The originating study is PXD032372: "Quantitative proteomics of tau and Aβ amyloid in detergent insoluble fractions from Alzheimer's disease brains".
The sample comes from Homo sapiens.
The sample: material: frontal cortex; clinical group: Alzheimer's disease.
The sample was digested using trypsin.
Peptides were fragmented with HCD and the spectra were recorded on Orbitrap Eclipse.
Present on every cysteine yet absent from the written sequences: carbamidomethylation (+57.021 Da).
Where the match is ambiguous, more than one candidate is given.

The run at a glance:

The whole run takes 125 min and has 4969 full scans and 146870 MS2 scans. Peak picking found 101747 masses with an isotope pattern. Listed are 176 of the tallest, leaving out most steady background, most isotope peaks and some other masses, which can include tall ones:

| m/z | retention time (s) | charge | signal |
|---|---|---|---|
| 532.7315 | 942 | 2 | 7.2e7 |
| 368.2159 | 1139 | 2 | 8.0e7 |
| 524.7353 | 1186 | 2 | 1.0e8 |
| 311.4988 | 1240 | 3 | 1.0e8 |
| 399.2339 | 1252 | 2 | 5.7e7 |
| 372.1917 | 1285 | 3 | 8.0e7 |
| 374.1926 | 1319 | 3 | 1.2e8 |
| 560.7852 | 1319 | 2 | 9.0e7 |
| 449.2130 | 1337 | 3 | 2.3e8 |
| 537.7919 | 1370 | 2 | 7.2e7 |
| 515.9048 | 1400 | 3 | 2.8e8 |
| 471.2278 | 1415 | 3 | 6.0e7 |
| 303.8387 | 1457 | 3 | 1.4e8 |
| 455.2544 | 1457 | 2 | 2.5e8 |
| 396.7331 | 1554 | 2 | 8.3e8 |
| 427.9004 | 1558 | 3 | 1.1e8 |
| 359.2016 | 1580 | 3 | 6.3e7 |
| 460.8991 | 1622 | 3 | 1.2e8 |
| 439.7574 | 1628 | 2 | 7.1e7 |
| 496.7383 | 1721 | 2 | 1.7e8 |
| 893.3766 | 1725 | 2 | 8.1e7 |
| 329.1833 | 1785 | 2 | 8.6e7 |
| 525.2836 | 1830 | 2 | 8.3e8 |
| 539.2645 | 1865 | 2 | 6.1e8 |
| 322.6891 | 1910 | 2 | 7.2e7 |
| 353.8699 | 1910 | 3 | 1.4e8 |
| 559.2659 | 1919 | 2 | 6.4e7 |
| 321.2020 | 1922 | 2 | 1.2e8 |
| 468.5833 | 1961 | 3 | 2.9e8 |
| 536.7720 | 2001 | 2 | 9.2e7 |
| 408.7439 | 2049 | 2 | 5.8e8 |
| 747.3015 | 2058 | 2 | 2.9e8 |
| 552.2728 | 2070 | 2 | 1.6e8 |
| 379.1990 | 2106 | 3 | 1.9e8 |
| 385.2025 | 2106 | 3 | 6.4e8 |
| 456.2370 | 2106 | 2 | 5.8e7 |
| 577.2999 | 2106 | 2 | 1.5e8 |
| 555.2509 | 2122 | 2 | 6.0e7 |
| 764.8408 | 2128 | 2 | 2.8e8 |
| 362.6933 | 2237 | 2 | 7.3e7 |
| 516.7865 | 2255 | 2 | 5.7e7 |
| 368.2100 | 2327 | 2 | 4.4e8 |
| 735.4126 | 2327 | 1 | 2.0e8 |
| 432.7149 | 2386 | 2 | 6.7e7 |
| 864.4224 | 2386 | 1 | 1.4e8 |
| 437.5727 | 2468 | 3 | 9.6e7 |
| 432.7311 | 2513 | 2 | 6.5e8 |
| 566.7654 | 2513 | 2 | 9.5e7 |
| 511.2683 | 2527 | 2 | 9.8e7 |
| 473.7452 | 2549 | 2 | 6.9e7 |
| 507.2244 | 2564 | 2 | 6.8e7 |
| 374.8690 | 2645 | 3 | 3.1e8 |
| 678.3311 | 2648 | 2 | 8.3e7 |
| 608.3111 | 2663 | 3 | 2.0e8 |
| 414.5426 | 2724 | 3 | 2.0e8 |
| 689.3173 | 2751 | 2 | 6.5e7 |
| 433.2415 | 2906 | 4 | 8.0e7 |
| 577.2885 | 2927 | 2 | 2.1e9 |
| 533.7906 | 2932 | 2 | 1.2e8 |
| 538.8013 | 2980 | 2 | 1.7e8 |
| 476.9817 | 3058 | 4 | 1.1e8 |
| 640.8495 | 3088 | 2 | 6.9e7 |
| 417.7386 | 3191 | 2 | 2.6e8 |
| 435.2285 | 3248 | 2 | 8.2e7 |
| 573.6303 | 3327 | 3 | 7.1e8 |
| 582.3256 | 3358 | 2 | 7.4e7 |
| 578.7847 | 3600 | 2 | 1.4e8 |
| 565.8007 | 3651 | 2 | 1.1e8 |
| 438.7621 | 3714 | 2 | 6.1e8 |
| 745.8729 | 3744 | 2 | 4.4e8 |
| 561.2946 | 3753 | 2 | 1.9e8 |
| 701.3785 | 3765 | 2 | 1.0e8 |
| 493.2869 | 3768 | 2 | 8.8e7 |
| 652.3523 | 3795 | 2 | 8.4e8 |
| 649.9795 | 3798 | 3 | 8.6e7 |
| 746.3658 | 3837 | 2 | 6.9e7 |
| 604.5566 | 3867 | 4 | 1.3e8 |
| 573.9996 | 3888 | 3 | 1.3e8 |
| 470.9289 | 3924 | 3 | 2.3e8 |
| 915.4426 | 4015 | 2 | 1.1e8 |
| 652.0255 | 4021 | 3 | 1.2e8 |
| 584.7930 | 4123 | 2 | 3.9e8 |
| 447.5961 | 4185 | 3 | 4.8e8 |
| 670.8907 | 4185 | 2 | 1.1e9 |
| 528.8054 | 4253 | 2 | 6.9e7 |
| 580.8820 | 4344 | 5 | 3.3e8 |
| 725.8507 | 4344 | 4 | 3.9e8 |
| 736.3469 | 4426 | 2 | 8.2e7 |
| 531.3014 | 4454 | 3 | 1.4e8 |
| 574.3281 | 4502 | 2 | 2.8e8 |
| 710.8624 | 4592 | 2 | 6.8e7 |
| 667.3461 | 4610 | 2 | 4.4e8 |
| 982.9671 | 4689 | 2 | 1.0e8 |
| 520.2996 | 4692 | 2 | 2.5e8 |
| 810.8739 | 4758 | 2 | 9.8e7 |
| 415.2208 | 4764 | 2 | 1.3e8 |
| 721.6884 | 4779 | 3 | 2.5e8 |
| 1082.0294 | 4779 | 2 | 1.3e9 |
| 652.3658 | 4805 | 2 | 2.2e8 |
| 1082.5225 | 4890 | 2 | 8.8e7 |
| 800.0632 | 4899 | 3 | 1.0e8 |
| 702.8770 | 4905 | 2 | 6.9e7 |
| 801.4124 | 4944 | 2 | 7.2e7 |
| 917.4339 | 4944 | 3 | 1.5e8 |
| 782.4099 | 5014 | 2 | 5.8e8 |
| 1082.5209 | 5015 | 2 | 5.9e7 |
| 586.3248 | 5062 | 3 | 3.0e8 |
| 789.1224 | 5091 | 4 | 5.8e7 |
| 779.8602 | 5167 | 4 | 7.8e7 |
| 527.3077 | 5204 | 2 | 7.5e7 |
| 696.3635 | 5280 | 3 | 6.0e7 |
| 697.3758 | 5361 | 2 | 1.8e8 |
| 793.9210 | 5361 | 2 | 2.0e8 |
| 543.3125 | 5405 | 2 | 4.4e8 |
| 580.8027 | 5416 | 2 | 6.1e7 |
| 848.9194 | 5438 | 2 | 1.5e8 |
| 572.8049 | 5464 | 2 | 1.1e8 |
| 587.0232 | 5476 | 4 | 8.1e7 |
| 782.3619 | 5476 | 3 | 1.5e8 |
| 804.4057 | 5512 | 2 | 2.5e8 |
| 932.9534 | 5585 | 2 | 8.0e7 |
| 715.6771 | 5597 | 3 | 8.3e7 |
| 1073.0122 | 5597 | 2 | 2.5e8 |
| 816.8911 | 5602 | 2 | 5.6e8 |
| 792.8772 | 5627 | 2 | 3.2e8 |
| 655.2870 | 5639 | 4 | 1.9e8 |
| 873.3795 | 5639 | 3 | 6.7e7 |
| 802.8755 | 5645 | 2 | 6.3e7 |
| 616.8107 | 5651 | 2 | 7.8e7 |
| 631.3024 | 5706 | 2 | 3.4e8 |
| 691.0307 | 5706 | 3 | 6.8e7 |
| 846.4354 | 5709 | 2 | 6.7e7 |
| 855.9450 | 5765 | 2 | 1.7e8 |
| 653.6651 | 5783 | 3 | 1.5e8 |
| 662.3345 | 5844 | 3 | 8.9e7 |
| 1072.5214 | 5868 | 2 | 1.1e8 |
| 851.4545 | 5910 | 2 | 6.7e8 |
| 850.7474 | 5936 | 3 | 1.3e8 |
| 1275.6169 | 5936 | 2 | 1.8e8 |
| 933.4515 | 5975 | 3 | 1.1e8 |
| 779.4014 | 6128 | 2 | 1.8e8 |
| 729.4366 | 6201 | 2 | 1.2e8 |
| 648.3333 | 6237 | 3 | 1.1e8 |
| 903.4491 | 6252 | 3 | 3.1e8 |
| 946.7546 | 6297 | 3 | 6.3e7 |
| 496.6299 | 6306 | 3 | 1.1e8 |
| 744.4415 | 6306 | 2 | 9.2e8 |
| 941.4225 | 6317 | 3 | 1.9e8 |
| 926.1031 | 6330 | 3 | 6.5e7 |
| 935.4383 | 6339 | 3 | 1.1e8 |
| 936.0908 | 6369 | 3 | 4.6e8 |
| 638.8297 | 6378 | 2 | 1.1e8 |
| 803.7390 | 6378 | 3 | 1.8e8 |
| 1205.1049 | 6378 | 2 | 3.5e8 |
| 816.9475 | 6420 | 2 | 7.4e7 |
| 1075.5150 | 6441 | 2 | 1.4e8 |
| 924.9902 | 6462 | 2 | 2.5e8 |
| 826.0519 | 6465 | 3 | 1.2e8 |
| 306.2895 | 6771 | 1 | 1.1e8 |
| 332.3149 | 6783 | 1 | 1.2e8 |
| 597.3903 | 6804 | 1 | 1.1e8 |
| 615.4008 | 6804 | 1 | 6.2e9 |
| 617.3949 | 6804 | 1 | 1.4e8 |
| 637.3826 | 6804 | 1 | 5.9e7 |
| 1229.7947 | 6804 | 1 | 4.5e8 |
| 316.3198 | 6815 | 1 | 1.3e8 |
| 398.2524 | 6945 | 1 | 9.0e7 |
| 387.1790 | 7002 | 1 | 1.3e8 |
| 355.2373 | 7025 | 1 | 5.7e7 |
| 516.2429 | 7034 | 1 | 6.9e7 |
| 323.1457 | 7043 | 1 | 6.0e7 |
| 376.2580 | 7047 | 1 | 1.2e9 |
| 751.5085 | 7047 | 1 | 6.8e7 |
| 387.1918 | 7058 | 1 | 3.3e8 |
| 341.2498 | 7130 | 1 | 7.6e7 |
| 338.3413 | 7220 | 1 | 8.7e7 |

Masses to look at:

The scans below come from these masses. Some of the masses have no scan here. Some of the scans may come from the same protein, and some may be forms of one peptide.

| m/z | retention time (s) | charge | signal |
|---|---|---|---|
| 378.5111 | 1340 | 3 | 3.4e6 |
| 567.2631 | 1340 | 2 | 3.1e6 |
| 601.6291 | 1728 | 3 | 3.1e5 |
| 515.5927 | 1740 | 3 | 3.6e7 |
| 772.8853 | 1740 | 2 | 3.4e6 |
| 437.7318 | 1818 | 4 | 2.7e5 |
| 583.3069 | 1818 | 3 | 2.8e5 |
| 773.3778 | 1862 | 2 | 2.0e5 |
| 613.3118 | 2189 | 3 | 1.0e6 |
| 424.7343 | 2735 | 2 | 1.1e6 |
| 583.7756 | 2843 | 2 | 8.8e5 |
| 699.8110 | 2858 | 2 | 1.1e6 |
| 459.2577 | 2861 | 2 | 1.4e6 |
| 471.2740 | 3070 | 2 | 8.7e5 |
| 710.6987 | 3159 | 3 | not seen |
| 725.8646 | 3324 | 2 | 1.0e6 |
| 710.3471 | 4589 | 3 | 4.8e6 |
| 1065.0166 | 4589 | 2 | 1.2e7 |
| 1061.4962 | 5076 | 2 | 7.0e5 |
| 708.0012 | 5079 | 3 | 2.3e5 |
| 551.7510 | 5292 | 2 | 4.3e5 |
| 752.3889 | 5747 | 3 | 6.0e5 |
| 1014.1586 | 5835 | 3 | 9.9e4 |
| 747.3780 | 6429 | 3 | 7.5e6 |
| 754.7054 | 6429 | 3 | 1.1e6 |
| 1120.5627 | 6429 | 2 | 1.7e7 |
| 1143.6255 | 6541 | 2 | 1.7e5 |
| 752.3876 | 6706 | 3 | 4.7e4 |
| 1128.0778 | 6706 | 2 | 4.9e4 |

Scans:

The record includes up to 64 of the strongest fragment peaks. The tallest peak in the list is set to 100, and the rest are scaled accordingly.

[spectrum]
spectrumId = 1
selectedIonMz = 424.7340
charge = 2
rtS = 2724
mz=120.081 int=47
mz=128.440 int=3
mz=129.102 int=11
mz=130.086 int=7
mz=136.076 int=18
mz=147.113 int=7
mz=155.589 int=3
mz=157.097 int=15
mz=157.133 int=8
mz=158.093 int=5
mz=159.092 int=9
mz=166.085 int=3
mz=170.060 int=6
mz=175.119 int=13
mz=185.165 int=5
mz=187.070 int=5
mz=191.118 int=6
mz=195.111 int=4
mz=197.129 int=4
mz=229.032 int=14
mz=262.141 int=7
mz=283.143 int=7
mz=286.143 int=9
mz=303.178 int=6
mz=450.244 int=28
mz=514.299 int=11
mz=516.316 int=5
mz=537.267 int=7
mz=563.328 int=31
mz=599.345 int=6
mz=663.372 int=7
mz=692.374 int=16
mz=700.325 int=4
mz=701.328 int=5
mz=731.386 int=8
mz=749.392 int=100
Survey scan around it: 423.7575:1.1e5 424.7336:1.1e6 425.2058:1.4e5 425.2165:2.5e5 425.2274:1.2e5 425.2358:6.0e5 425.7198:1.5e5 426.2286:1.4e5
Call: VGELFQR
Est. probability: 0.99
Protein: Alpha-internexin (INA, Q16352)
Labelled peaks:
175.119: y1+
303.178: y2+
450.244: y3+
563.328: y4+
692.374: y5+
749.392: y6+
157.097: b2+
286.143: b3+
158.093: y1-NH3+
731.386: y6-H2O+
129.102: a2+
187.070: int. GE
120.081: F immonium

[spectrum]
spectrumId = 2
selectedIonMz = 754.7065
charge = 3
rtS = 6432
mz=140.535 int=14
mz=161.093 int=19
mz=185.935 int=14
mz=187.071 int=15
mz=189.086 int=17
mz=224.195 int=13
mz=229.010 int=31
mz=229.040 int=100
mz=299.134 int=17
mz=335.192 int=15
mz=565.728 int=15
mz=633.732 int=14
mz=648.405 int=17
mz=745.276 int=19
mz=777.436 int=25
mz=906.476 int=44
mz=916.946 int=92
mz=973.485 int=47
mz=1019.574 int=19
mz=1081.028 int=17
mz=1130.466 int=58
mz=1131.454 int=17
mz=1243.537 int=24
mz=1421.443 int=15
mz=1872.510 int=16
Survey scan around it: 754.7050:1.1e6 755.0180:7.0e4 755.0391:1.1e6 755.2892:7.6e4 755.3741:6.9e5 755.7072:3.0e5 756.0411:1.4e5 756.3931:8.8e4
Call: TSQIGESFEEILEETVISTK + a sodium ion in place of a proton (+21.982 Da) (site open)
Est. probability: 0.90
Protein: Alpha-internexin (INA, Q16352)
Labelled peaks:
335.192: y3+
648.405: y6+
777.436: y7+
906.476: y8+
1019.574: y9+
916.946: y16++
973.485: y17++
1081.028: y19++
189.086: b2+
1130.466: b10+
1243.537: b11+
299.134: b3-H2O+
161.093: a2+

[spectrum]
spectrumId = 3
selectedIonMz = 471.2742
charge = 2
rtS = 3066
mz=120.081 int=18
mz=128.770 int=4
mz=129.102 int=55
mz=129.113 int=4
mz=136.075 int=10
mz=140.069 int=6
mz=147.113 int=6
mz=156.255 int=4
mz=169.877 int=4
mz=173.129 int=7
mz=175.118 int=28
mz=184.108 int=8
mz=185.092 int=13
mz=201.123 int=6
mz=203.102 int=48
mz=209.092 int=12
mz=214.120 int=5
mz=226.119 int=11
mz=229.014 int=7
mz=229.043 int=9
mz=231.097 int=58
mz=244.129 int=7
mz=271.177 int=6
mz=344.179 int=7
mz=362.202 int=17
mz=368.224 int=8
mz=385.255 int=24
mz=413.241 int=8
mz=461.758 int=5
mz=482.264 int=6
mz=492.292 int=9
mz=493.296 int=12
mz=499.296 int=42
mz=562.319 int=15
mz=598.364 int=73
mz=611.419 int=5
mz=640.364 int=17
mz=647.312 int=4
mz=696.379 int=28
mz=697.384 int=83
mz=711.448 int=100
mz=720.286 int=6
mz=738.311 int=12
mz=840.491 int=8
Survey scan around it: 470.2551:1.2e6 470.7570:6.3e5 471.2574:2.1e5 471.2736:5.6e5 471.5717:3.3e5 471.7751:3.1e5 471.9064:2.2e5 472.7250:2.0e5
Call: TEIVNPLR
Est. probability: 0.99
Protein: Ubiquitin carboxyl-terminal hydrolase CYLD (CYLD, Q9NQC7)
Labelled peaks:
175.118: y1+
385.255: y3+
499.296: y4+
598.364: y5+
711.448: y6+
840.491: y7+
231.097: b2+
344.179: b3+
271.177: y2-NH3+
368.224: y3-NH3+
203.102: a2+
214.120: int. VN
129.113: R immonium

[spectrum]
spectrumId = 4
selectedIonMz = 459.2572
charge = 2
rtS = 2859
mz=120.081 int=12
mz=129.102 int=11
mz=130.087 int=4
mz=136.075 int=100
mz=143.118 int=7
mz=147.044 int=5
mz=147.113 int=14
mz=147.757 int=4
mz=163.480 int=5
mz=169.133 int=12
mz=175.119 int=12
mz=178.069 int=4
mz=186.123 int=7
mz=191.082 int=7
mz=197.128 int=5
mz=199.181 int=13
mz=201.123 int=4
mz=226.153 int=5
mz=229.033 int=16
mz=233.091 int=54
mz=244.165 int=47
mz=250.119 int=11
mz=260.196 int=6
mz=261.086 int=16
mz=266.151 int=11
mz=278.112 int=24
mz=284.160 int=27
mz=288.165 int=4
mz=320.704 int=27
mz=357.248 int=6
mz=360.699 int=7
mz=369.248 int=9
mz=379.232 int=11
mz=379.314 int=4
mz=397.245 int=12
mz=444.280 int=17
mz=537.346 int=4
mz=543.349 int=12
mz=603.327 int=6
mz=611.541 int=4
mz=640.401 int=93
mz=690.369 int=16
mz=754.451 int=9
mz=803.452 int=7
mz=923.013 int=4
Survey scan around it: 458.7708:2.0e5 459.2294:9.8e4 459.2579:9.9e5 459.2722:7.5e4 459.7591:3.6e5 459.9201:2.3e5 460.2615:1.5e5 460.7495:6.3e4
Call: YNPVSLPK
Est. probability: 0.99
Protein: Ubiquitin carboxyl-terminal hydrolase CYLD (CYLD, Q9NQC7)
Labelled peaks:
147.113: y1+
244.165: y2+
357.248: y3+
444.280: y4+
543.349: y5+
640.401: y6+
320.704: y6++
754.451: y7+
278.112: b2+
129.102: y1-H2O+
130.087: y1-NH3+
226.153: y2-H2O+
261.086: b2-NH3+
250.119: a2+
169.133: int. PV-CO
197.128: int. PV
201.123: int. SL
266.151: int. PVS-H2O
284.160: int. PVS
397.245: int. PVSL
136.075: Y immonium

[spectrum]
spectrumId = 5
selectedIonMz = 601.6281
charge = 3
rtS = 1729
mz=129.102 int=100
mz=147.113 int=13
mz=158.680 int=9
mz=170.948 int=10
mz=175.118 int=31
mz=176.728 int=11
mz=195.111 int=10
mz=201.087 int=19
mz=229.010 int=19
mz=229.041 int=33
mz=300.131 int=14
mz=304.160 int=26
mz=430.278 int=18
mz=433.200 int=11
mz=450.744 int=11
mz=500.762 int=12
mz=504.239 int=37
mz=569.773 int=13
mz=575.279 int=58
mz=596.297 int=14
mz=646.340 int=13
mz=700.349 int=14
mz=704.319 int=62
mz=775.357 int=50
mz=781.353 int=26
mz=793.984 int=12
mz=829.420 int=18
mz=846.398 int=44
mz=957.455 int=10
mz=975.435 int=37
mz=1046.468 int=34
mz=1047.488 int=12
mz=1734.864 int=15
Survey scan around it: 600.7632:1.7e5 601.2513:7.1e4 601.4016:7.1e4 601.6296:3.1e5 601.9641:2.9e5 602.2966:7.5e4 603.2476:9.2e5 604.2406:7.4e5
Call: KLEEEKAEAAEAAEER
Est. probability: 0.99
Protein: Hamartin (TSC1, Q92574)
Labelled peaks:
175.118: y1+
304.160: y2+
433.200: y3+
504.239: y4+
575.279: y5+
704.319: y6+
775.357: y7+
846.398: y8+
975.435: y9+
1046.468: y10+
781.353: y14++
201.087: int. AE

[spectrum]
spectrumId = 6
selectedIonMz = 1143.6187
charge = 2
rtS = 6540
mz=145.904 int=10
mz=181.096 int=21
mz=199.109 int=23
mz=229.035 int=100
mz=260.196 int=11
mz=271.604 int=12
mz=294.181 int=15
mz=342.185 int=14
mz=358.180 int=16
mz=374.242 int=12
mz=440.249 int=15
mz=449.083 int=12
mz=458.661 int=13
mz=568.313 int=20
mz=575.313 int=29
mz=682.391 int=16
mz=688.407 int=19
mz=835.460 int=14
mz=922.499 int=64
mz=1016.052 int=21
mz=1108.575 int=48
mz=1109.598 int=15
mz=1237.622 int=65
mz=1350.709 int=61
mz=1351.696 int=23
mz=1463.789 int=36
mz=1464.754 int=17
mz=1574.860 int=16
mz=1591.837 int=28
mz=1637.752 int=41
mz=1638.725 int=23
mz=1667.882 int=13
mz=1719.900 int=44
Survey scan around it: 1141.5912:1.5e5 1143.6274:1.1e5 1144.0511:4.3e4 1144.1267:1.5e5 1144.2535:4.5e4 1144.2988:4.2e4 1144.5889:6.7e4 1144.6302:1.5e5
Call: VGVPTIQQLLEWSFINSNLK
Est. probability: 0.90
Protein: Ubiquitin carboxyl-terminal hydrolase CYLD (CYLD, Q9NQC7)
Labelled peaks:
260.196: y2+
374.242: y3+
575.313: y5+
688.407: y6+
835.460: y7+
922.499: y8+
1108.575: y9+
1237.622: y10+
1350.709: y11+
1463.789: y12+
1591.837: y13+
1719.900: y14+
1016.052: y17++
181.096: int. PT-H2O
199.109: int. PT
440.249: int. PTIQ
568.313: int. PTIQQ

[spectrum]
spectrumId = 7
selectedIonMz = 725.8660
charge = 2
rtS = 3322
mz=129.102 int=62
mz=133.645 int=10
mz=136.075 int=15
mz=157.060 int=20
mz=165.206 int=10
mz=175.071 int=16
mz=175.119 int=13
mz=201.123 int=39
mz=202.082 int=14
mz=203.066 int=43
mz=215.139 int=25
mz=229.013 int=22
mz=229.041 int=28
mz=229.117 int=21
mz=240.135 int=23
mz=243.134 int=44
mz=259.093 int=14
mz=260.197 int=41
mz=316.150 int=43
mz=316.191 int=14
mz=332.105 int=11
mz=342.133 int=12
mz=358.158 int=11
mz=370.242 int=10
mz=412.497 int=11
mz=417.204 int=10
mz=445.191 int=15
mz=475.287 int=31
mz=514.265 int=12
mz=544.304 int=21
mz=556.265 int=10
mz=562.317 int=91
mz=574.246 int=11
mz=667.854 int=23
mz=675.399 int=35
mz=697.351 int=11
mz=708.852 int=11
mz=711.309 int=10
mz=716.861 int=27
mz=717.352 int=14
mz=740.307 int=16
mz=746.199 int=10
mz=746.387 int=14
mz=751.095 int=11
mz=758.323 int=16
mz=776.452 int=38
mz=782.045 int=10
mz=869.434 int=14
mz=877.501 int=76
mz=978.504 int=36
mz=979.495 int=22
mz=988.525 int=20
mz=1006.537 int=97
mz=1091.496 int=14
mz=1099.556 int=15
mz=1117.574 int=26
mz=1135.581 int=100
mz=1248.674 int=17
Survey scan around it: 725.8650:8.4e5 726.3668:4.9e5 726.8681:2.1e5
Call: SN[Deamidated]IEETTISSQKI
Est. probability: 0.90
Protein: Alpha-internexin (INA, Q16352)
Labelled peaks:
260.197: y2+
475.287: y4+
562.317: y5+
675.399: y6+
776.452: y7+
877.501: y8+
1006.537: y9+
1135.581: y10+
1248.674: y11+
203.066: b2+
316.150: b3+
445.191: b4+
370.242: y3-H2O+
544.304: y5-H2O+
988.525: y9-H2O+
1117.574: y10-H2O+
758.323: b7-H2O+
175.071: a2+
716.861: p-H2O++
717.352: p-NH3++
201.123: int. IS
215.139: int. TI
229.117: int. N[Deamidated]I
243.134: int. IE
259.093: int. EE
358.158: int. N[Deamidated]IE

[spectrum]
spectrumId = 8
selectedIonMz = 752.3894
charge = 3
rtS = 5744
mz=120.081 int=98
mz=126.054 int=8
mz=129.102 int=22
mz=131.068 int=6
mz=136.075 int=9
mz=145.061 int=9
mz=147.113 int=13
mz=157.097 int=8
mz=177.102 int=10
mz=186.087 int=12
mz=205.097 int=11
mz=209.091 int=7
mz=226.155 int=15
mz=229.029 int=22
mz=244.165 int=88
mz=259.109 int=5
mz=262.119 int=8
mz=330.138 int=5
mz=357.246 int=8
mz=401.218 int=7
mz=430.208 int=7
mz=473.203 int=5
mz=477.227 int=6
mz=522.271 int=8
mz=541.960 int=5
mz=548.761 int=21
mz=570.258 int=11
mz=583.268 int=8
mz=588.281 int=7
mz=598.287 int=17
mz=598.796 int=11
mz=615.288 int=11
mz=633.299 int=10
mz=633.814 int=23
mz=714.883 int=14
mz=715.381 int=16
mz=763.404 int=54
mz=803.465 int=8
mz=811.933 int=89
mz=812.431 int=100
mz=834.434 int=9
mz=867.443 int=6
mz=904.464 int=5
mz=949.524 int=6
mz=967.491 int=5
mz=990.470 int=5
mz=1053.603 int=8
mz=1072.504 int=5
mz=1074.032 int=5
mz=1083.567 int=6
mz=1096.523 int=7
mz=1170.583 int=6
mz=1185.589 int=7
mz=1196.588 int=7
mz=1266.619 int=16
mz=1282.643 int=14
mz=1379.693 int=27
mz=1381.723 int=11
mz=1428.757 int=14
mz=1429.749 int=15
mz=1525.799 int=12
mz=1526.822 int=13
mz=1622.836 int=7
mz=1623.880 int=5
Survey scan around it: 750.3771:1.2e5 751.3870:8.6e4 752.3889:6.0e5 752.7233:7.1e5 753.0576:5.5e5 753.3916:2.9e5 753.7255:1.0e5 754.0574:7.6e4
Call: VGFGSGQPPPYDHLFEVALPK
Est. probability: 0.99
Protein: Hamartin (TSC1, Q92574)
Labelled peaks:
147.113: y1+
244.165: y2+
357.246: y3+
803.465: y7+
1053.603: y9+
1428.757: y12+
714.883: y12++
1525.799: y13+
763.404: y13++
1622.836: y14+
811.933: y14++
904.464: y16++
157.097: b2+
633.299: b7+
226.155: y2-H2O+
867.443: y15-NH3++
967.491: y18-H2O++
430.208: b5-H2O+
615.288: b7-H2O+
129.102: a2+
145.061: int. GS
177.102: int. GF-CO
186.087: int. GQ
205.097: int. GF
262.119: int. GFG
330.138: int. GSGQ
473.203: int. PPYD
570.258: int. PPPYD
120.081: F immonium
136.075: Y immonium
715.381: y12++ isotope
812.431: y14++ isotope
1429.749: y12+ isotope

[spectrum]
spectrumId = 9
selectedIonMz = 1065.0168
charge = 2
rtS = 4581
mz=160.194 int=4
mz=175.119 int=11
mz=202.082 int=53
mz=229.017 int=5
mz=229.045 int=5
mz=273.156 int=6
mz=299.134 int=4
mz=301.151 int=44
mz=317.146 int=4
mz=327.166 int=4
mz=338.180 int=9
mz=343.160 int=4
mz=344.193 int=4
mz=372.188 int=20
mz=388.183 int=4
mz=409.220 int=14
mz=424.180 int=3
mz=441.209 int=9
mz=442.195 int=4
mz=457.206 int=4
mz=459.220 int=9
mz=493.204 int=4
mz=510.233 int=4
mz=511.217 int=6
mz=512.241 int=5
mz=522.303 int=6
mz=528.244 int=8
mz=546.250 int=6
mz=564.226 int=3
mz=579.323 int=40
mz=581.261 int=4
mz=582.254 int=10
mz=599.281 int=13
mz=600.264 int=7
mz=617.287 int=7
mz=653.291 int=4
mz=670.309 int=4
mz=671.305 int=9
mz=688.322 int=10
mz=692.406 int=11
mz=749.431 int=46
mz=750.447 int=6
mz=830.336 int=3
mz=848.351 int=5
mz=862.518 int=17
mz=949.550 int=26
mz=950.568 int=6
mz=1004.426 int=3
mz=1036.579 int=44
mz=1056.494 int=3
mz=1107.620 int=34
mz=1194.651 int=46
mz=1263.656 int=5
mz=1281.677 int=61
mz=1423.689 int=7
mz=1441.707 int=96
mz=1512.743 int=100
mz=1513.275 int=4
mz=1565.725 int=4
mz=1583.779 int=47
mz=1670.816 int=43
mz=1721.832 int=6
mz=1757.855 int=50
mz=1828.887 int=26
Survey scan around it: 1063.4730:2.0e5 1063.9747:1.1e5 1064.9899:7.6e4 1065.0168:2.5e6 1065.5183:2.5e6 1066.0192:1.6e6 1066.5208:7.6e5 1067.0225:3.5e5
Call: SNVASSAACSSASSLGLGLAYR
Est. probability: 0.99
Protein: Alpha-internexin (INA, Q16352)
Labelled peaks:
175.119: y1+
338.180: y2+
409.220: y3+
522.303: y4+
579.323: y5+
692.406: y6+
749.431: y7+
862.518: y8+
949.550: y9+
1036.579: y10+
1107.620: y11+
1194.651: y12+
1281.677: y13+
1441.707: y14+
1512.743: y15+
1583.779: y16+
1670.816: y17+
1757.855: y18+
1828.887: y19+
202.082: b2+
301.151: b3+
372.188: b4+
459.220: b5+
546.250: b6+
617.287: b7+
688.322: b8+
848.351: b9+
1263.656: y13-H2O+
1423.689: y14-H2O+
441.209: b5-H2O+
442.195: b5-NH3+
528.244: b6-H2O+
599.281: b7-H2O+
600.264: b7-NH3+
670.309: b8-H2O+
671.305: b8-NH3+
830.336: b9-H2O+
1004.426: b11-H2O+
273.156: a3+
344.193: a4+
1056.494: p-NH3++
317.146: int. ASSA

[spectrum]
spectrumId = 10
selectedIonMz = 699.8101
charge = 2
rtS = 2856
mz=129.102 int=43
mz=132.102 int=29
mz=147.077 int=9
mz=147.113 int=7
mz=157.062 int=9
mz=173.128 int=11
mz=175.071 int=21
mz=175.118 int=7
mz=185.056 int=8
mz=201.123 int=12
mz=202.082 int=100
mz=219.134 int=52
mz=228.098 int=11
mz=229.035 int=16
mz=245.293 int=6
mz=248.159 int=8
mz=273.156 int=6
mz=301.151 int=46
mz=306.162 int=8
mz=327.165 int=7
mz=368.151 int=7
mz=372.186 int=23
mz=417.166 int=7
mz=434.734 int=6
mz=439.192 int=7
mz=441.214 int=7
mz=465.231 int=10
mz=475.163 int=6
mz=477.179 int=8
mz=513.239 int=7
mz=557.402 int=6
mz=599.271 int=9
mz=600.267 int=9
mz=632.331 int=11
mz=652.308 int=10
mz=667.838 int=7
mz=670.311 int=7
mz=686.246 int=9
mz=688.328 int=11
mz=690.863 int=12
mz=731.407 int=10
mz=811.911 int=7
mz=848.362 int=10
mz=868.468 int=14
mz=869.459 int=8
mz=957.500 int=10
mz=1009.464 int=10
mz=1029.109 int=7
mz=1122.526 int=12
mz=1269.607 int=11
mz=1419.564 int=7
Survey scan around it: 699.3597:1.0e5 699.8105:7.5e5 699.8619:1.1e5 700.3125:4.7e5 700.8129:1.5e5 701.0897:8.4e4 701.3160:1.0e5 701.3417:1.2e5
Against scan 9, this peptide measures about 730.41 Da lighter. Recurring here: that scan's b2+, b3+, b4+, b8+ and b9+. Shifted by that mass: scan 9's y8+ to 132.102 (y1+ here), y9+ to 219.134 (y2+ here), y10+ to 306.162 (y3+ here).
Call: SNVASSAACSSASSL
Est. probability: 0.99
Protein: Alpha-internexin (INA, Q16352)
Labelled peaks:
132.102: y1+
219.134: y2+
306.162: y3+
202.082: b2+
301.151: b3+
372.186: b4+
688.328: b8+
848.362: b9+
201.123: y2-H2O+
185.056: b2-NH3+
441.214: b5-H2O+
599.271: b7-H2O+
600.267: b7-NH3+
670.311: b8-H2O+
273.156: a3+
147.077: int. SS-CO
157.062: int. SS-H2O
175.071: int. SS

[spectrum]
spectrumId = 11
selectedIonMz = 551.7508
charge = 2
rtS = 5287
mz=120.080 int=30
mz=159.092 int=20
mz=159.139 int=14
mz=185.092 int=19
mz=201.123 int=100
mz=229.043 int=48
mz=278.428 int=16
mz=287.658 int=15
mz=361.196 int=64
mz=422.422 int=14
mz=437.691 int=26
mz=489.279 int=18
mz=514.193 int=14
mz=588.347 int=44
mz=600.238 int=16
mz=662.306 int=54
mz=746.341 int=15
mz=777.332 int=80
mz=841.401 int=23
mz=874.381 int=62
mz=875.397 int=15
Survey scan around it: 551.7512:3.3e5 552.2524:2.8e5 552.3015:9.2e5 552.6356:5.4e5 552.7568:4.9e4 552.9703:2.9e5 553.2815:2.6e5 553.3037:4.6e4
Call: DLPDWDWR
Est. probability: 0.99
Protein: Ubiquitin carboxyl-terminal hydrolase CYLD (CYLD, Q9NQC7)
Labelled peaks:
361.196: y2+
662.306: y4+
777.332: y5+
874.381: y6+
437.691: y6++
201.123: a2+
514.193: int. PDWD
159.092: W immonium

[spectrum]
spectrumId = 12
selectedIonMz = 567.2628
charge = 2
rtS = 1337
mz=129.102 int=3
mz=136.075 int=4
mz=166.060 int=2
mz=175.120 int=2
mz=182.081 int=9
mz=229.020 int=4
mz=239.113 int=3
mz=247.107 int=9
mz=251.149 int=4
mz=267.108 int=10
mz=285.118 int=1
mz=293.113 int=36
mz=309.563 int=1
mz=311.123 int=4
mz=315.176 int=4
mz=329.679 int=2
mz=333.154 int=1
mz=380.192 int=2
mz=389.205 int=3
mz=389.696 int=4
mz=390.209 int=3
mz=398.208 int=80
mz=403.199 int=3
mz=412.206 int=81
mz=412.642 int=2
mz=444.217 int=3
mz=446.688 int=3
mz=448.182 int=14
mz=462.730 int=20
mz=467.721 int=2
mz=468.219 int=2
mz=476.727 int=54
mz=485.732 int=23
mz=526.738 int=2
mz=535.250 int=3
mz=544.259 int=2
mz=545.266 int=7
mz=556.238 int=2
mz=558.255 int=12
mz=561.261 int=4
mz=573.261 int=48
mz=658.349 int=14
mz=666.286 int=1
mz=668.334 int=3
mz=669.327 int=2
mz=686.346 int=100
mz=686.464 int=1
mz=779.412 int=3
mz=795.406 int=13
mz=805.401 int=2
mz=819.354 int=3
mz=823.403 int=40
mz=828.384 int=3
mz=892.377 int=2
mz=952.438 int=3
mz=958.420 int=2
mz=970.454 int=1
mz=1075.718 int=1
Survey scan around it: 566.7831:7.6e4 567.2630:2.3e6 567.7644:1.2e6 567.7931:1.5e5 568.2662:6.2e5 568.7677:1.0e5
Call: ASREEIHEY
Est. probability: 0.99
Protein: Alpha-internexin (INA, Q16352)
Labelled peaks:
182.081: y1+
311.123: y2+
448.182: y3+
561.261: y4+
819.354: y6+
315.176: b3+
444.217: b4+
573.261: b5+
686.346: b6+
823.403: b7+
412.206: b7++
952.438: b8+
476.727: b8++
293.113: y2-H2O+
958.420: y7-NH3+
556.238: b5-NH3+
668.334: b6-H2O+
805.401: b7-H2O+
403.199: b7-H2O++
467.721: b8-H2O++
545.266: a5+
658.349: a6+
795.406: a7+
558.255: p-H2O++
239.113: int. HE-CO
251.149: int. IH
267.108: int. HE
380.192: int. EIH
136.075: Y immonium
468.219: b8-H2O++ isotope

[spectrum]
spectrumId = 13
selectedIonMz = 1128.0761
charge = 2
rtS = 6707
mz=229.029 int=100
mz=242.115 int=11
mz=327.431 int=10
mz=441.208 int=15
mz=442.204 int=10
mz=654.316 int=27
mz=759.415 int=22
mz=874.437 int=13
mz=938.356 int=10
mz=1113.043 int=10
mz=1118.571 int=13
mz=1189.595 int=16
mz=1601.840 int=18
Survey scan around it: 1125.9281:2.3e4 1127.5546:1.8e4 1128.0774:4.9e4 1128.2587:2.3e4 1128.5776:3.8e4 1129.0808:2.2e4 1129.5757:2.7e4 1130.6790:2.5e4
Call: [Acetyl]-AQQANVGELLAMLDSPMLGVR
Est. probability: 0.90
Protein: Hamartin (TSC1, Q92574)
Labelled peaks:
759.415: y7+
874.437: y8+
1118.571: y10+
1189.595: y11+
1601.840: y15+
242.115: b2+
441.208: b4+
654.316: b6+
442.204: int. QQAN

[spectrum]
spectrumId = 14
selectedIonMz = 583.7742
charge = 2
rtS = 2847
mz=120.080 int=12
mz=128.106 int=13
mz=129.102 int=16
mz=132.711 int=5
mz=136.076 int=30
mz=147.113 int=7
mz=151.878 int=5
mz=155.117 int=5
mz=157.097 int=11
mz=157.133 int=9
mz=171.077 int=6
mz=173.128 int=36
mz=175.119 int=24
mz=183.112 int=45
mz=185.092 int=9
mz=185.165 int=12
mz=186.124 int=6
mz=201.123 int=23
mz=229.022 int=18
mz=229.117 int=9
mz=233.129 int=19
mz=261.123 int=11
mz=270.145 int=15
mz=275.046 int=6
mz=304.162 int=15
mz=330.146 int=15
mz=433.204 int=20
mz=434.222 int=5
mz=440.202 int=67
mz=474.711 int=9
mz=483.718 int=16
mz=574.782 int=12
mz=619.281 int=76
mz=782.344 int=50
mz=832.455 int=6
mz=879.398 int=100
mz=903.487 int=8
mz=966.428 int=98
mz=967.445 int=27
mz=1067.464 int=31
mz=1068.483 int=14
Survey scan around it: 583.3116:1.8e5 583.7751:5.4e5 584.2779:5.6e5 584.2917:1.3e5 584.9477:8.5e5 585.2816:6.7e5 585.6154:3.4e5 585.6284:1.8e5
Call: VTSPYWEER
Est. probability: 0.99
Protein: Ubiquitin carboxyl-terminal hydrolase CYLD (CYLD, Q9NQC7)
Labelled peaks:
175.119: y1+
304.162: y2+
433.204: y3+
619.281: y4+
782.344: y5+
879.398: y6+
440.202: y6++
966.428: y7+
483.718: y7++
201.123: b2+
474.711: y7-H2O++
183.112: b2-H2O+
270.145: b3-H2O+
173.128: a2+
157.097: int. SP-CO
185.092: int. SP
233.129: int. PY-CO
261.123: int. PY
136.076: Y immonium

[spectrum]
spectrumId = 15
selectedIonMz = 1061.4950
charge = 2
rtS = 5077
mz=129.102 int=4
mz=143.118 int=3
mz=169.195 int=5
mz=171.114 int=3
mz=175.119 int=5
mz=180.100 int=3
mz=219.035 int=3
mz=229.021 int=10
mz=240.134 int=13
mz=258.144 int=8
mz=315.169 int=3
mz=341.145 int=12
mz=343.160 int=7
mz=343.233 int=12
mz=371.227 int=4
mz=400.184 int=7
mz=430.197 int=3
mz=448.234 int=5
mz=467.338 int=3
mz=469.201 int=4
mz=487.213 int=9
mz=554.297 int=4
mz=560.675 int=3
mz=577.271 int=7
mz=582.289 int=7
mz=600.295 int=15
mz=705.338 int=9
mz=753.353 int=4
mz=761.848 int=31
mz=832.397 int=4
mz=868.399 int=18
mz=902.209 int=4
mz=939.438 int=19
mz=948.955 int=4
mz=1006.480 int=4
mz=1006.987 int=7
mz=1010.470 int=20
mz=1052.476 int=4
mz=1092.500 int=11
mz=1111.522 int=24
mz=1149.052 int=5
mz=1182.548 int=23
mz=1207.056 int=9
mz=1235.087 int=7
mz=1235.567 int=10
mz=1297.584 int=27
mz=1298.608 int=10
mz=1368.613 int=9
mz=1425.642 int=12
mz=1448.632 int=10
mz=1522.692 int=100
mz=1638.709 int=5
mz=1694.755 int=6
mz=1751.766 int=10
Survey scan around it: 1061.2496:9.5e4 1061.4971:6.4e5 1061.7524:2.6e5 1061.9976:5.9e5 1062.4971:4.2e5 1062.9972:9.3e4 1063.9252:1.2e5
Call: LSGLGGDPGADATAAYQELCR
Est. probability: 0.99
Protein: Receptor-type tyrosine-protein phosphatase N2 (PTPRN2, Q92932)
Labelled peaks:
175.119: y1+
448.234: y3+
577.271: y4+
705.338: y5+
868.399: y6+
939.438: y7+
1010.470: y8+
1111.522: y9+
1182.548: y10+
1297.584: y11+
1368.613: y12+
1425.642: y13+
1522.692: y14+
761.848: y14++
1694.755: y16+
1751.766: y17+
258.144: b3+
371.227: b4+
600.295: b7+
240.134: b3-H2O+
582.289: b7-H2O+
343.233: a4+
1052.476: p-H2O++
143.118: int. GL-CO
171.114: int. GL
315.169: int. SGLG
341.145: int. DPGA
343.160: int. LGGD

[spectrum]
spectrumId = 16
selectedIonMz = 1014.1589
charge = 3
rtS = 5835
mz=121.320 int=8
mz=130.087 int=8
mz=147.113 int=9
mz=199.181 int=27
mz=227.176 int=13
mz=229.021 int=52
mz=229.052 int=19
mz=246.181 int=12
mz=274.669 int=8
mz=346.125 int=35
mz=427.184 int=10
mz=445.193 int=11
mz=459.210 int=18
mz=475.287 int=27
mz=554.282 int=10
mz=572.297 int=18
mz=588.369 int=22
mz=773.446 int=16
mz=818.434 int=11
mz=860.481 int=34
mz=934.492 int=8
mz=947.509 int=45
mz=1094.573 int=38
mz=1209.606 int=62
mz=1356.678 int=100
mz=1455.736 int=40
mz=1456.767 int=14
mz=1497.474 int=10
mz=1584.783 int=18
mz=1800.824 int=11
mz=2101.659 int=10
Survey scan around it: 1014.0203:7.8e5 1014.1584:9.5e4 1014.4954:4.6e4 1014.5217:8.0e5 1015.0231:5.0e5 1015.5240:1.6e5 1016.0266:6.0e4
Call: unassigned
Some peaks fit a peptide that may have been co-isolated: LLSEEVFDFSSGQITQVK (2+, m/z 1014.02): y1+ 147.113, b2+ 227.176, y2+ 246.181, y4+ 475.287, b5+ 572.297, y5+ 588.369, y7+ 773.446, b7+ 818.434, y8+ 860.481, y9+ 947.509, y11+ 1209.606, y12+ 1356.678, y14+ 1584.783

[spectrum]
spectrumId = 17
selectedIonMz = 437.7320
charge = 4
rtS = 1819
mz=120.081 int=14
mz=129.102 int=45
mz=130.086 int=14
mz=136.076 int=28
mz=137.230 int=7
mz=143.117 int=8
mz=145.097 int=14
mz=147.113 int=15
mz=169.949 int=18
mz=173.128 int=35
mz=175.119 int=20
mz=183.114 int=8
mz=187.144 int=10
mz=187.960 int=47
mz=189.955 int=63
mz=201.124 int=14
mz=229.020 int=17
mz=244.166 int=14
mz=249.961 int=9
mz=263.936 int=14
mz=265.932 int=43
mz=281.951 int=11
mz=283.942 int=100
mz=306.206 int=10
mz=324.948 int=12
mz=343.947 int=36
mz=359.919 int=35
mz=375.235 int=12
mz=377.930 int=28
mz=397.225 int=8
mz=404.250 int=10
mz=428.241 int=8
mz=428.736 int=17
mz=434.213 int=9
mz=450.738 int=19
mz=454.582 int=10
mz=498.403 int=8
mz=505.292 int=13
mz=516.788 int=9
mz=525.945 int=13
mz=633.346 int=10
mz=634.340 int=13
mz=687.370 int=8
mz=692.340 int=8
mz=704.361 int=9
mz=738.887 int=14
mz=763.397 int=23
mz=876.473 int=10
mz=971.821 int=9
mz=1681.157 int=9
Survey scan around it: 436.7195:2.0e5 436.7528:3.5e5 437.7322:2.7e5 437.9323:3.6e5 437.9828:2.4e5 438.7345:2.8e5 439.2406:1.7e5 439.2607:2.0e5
Call: ATVDNKDKLEETSGLK
Est. probability: 0.99
Protein: Receptor-type tyrosine-protein phosphatase N2 (PTPRN2, Q92932)
Labelled peaks:
147.113: y1+
404.250: y4+
505.292: y5+
634.340: y6+
876.473: y8+
454.582: y12+++
738.887: y13++
525.945: y14+++
129.102: y1-H2O+
130.086: y1-NH3+
145.097: a2+
244.166: a3+

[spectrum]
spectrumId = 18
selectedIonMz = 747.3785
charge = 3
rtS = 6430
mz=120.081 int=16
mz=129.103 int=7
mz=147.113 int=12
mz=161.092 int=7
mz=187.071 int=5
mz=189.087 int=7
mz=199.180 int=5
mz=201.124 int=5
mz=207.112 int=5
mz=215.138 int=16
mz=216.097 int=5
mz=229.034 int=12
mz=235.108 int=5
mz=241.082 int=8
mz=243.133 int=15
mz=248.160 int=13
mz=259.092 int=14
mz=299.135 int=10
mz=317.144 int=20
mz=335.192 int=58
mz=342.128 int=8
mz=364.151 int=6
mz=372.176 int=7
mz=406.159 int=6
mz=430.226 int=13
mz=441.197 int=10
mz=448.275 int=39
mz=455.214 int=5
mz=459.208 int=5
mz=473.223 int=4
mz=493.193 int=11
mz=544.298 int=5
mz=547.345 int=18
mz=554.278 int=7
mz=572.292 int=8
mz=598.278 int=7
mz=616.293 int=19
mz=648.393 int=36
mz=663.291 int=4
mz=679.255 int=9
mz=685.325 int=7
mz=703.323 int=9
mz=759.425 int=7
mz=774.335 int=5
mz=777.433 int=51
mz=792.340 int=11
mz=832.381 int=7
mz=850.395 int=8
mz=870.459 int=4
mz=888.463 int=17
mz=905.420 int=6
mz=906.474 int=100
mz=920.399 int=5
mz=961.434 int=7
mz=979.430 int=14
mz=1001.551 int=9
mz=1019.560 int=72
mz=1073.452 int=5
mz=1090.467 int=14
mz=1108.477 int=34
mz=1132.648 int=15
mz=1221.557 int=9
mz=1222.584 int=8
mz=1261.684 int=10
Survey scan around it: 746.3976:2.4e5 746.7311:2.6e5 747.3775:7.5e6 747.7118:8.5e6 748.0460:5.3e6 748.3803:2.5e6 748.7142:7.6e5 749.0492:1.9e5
Compared with scan 2, the neutral mass is about 21.98 Da lighter. Shared peaks include scan 2's b2+, y3+, y6+, y7+, y8+ and y9+. Moved by the same mass: that scan's b10+ to 1108.477, b11+ to 1221.557.
Call: TSQIGESFEEILEETVISTK
Est. probability: 0.99
Protein: Alpha-internexin (INA, Q16352)
Labelled peaks:
147.113: y1+
248.160: y2+
335.192: y3+
448.275: y4+
547.345: y5+
648.393: y6+
777.433: y7+
906.474: y8+
1019.560: y9+
1132.648: y10+
1261.684: y11+
189.087: b2+
317.144: b3+
430.226: b4+
616.293: b6+
703.323: b7+
850.395: b8+
979.430: b9+
1108.477: b10+
1221.557: b11+
129.103: y1-H2O+
759.425: y7-H2O+
888.463: y8-H2O+
1001.551: y9-H2O+
299.135: b3-H2O+
598.278: b6-H2O+
832.381: b8-H2O+
961.434: b9-H2O+
1090.467: b10-H2O+
161.092: a2+
187.071: int. GE
201.124: int. TV
207.112: int. SF-CO
215.138: int. EI-CO
216.097: int. SQ
235.108: int. SF
241.082: int. EE-H2O
243.133: int. EI
259.092: int. EE
364.151: int. ESF
372.176: int. EEI
406.159: int. FEE
459.208: int. EETV
473.223: int. LEET
493.193: int. ESFE
120.081: F immonium

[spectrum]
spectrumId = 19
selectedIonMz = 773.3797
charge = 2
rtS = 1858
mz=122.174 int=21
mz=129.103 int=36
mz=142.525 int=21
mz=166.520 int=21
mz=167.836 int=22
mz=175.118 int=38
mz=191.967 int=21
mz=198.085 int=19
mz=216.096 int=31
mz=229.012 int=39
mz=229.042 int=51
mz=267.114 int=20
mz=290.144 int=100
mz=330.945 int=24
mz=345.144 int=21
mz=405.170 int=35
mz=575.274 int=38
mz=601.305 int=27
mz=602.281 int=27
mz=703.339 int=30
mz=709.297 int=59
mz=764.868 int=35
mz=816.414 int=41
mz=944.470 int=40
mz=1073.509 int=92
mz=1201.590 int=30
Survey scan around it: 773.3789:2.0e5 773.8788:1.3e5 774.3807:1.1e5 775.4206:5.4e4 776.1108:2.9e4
Call: TNEKEQLQGLN[Deamidated]DR
Est. probability: 0.99
Protein: Alpha-internexin (INA, Q16352)
Labelled peaks:
175.118: y1+
290.144: y2+
405.170: y3+
575.274: y5+
703.339: y6+
816.414: y7+
944.470: y8+
1073.509: y9+
601.305: y10++
216.096: b2+
345.144: b3+
602.281: b5+
198.085: b2-H2O+
764.868: p-NH3++

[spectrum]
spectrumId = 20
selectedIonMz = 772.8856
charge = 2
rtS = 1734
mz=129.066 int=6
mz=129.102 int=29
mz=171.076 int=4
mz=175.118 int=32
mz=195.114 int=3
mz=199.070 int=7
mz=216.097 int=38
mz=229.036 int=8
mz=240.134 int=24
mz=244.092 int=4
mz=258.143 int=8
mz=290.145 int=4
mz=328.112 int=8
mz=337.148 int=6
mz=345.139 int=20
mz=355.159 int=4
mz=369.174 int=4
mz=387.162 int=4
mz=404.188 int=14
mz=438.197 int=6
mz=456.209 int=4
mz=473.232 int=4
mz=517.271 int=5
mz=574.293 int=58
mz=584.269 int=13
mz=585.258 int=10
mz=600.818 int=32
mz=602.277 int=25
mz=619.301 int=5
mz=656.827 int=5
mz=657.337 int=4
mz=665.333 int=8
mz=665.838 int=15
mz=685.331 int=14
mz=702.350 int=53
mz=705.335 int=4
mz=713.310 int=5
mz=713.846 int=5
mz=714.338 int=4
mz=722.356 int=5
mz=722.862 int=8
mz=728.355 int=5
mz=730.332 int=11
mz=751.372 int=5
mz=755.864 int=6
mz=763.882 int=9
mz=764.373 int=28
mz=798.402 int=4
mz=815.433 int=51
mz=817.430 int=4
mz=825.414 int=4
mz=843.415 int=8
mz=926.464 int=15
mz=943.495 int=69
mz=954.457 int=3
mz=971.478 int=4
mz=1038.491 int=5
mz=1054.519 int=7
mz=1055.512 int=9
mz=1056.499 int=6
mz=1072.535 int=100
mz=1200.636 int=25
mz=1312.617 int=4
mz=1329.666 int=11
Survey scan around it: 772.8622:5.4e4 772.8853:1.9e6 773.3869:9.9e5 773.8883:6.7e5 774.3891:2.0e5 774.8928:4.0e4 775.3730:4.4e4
Relative to scan 19, this peptide measures about 0.99 Da lighter. The peaks in common include that scan's b2+, b3+, b5+, y1+ and y2+. Moved by the same mass: scan 19's y3+ to 404.188, y5+ to 574.293, y6+ to 702.350, y7+ to 815.433, y8+ to 943.495.
Call: TNEKEQLQGLNDR
Est. probability: 0.99
Protein: Alpha-internexin (INA, Q16352)
Labelled peaks:
175.118: y1+
290.145: y2+
404.188: y3+
517.271: y4+
574.293: y5+
702.350: y6+
815.433: y7+
943.495: y8+
1072.535: y9+
1200.636: y10+
600.818: y10++
1329.666: y11+
665.333: y11++
722.356: y12++
216.097: b2+
345.139: b3+
473.232: b4+
602.277: b5+
730.332: b6+
843.415: b7+
971.478: b8+
387.162: y3-NH3+
685.331: y6-NH3+
798.402: y7-NH3+
926.464: y8-NH3+
1054.519: y9-H2O+
1055.512: y9-NH3+
656.827: y11-NH3++
713.846: y12-NH3++
199.070: b2-NH3+
328.112: b3-NH3+
456.209: b4-NH3+
584.269: b5-H2O+
713.310: b6-NH3+
825.414: b7-H2O+
954.457: b8-NH3+
763.882: p-H2O++
764.373: p-NH3++
240.134: int. EK-H2O
244.092: int. NE
258.143: int. EK
722.862: y12++ isotope

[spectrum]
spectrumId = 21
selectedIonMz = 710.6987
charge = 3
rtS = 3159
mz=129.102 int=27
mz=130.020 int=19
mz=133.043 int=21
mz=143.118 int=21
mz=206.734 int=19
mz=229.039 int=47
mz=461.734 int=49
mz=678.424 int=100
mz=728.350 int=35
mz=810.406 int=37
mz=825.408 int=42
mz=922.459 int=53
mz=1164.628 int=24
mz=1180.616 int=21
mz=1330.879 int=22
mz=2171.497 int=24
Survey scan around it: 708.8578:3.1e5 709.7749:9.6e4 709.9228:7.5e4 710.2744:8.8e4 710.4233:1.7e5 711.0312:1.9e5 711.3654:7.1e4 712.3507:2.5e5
Call: RPELQEGPLSTPPPPGDTGGK
Est. probability: 0.60
Protein: AP-4 complex accessory subunit RUSC1 (RUSC1, Q9BVN2), if the peptide is right
Labelled peaks:
728.350: y8+
825.408: y9+
922.459: y10+
461.734: y10++
810.406: b7+
129.102: y1-H2O+

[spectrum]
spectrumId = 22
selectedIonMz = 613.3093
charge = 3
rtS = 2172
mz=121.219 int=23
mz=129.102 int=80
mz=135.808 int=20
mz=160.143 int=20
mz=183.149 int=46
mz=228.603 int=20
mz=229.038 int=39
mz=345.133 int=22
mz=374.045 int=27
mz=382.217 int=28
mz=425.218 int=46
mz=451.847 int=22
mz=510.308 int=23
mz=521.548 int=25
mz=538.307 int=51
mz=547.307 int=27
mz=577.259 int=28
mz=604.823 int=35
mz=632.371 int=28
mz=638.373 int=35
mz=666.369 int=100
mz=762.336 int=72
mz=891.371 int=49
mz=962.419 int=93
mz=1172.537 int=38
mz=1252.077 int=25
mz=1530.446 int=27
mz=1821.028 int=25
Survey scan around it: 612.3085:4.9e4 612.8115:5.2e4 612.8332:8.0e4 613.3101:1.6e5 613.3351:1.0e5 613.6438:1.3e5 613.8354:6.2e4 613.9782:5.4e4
Call: NRPGLQPIAEGQSEEGR
Est. probability: 0.99
Protein: AP-4 complex accessory subunit RUSC1 (RUSC1, Q9BVN2)
Labelled peaks:
577.259: y5+
762.336: y7+
891.371: y8+
962.419: y9+
1172.537: y11+
425.218: b4+
538.307: b5+
666.369: b6+
382.217: b7++
638.373: a6+

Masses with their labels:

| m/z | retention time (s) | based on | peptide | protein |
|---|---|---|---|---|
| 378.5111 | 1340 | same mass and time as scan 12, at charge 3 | ASREEIHEY | INA |
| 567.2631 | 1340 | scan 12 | ASREEIHEY | INA |
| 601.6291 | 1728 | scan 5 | KLEEEKAEAAEAAEER | TSC1 |
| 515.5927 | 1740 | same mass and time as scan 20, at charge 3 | TNEKEQLQGLNDR | INA |
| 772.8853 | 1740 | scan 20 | TNEKEQLQGLNDR | INA |
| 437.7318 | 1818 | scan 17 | ATVDNKDKLEETSGLK | PTPRN2 |
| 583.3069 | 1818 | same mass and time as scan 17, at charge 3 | ATVDNKDKLEETSGLK | PTPRN2 |
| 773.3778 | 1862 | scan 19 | TNEKEQLQGLN[Deamidated]DR | INA |
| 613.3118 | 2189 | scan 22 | NRPGLQPIAEGQSEEGR | RUSC1 |
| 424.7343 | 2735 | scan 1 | VGELFQR | INA |
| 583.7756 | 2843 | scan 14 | VTSPYWEER | CYLD |
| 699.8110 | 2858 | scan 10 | SNVASSAACSSASSL | INA |
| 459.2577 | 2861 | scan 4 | YNPVSLPK | CYLD |
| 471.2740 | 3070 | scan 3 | TEIVNPLR | CYLD |
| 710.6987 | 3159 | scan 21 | RPELQEGPLSTPPPPGDTGGK (uncertain) | RUSC1, if the peptide is right |
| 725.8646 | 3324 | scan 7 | SN[Deamidated]IEETTISSQKI | INA |
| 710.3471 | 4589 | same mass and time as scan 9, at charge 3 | SNVASSAACSSASSLGLGLAYR | INA |
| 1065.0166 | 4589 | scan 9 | SNVASSAACSSASSLGLGLAYR | INA |
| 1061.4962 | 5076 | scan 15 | LSGLGGDPGADATAAYQELCR | PTPRN2 |
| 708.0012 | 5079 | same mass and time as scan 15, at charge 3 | LSGLGGDPGADATAAYQELCR | PTPRN2 |
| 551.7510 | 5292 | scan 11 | DLPDWDWR | CYLD |
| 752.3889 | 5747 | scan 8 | VGFGSGQPPPYDHLFEVALPK | TSC1 |
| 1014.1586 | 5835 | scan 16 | unknown | - |
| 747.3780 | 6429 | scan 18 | TSQIGESFEEILEETVISTK | INA |
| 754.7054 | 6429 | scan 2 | TSQIGESFEEILEETVISTK, carrying a sodium ion in place of a proton (+21.982 Da) at an undetermined site | INA |
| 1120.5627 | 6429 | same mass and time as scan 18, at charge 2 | TSQIGESFEEILEETVISTK | INA |
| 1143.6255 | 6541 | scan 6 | VGVPTIQQLLEWSFINSNLK | CYLD |
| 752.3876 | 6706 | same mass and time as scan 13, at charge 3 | [Acetyl]-AQQANVGELLAMLDSPMLGVR | TSC1 |
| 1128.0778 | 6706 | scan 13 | [Acetyl]-AQQANVGELLAMLDSPMLGVR | TSC1 |

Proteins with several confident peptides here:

- Scans 1, 2, 7, 9, 10, 12, 18, 19 and 20: 7 peptides of Alpha-internexin (INA, Q16352). These scans cover residues 46-67, 92-104, 139-145, 307-315, 463-482 and 487-499 of its 499 residues.
- Scans 3, 4, 6, 11 and 14: 5 peptides of Ubiquitin carboxyl-terminal hydrolase CYLD (CYLD, Q9NQC7). These scans cover residues 11-19, 642-649, 725-744 and 835-850 of its 956 residues.
- Scans 5, 8 and 13: 3 peptides of Hamartin (TSC1, Q92574). These scans cover residues 2-22, 594-614 and 977-992 of its 1164 residues.
- Scans 15 and 17: 2 peptides of Receptor-type tyrosine-protein phosphatase N2 (PTPRN2, Q92932). These scans cover residues 573-588 and 651-671 of its 1015 residues.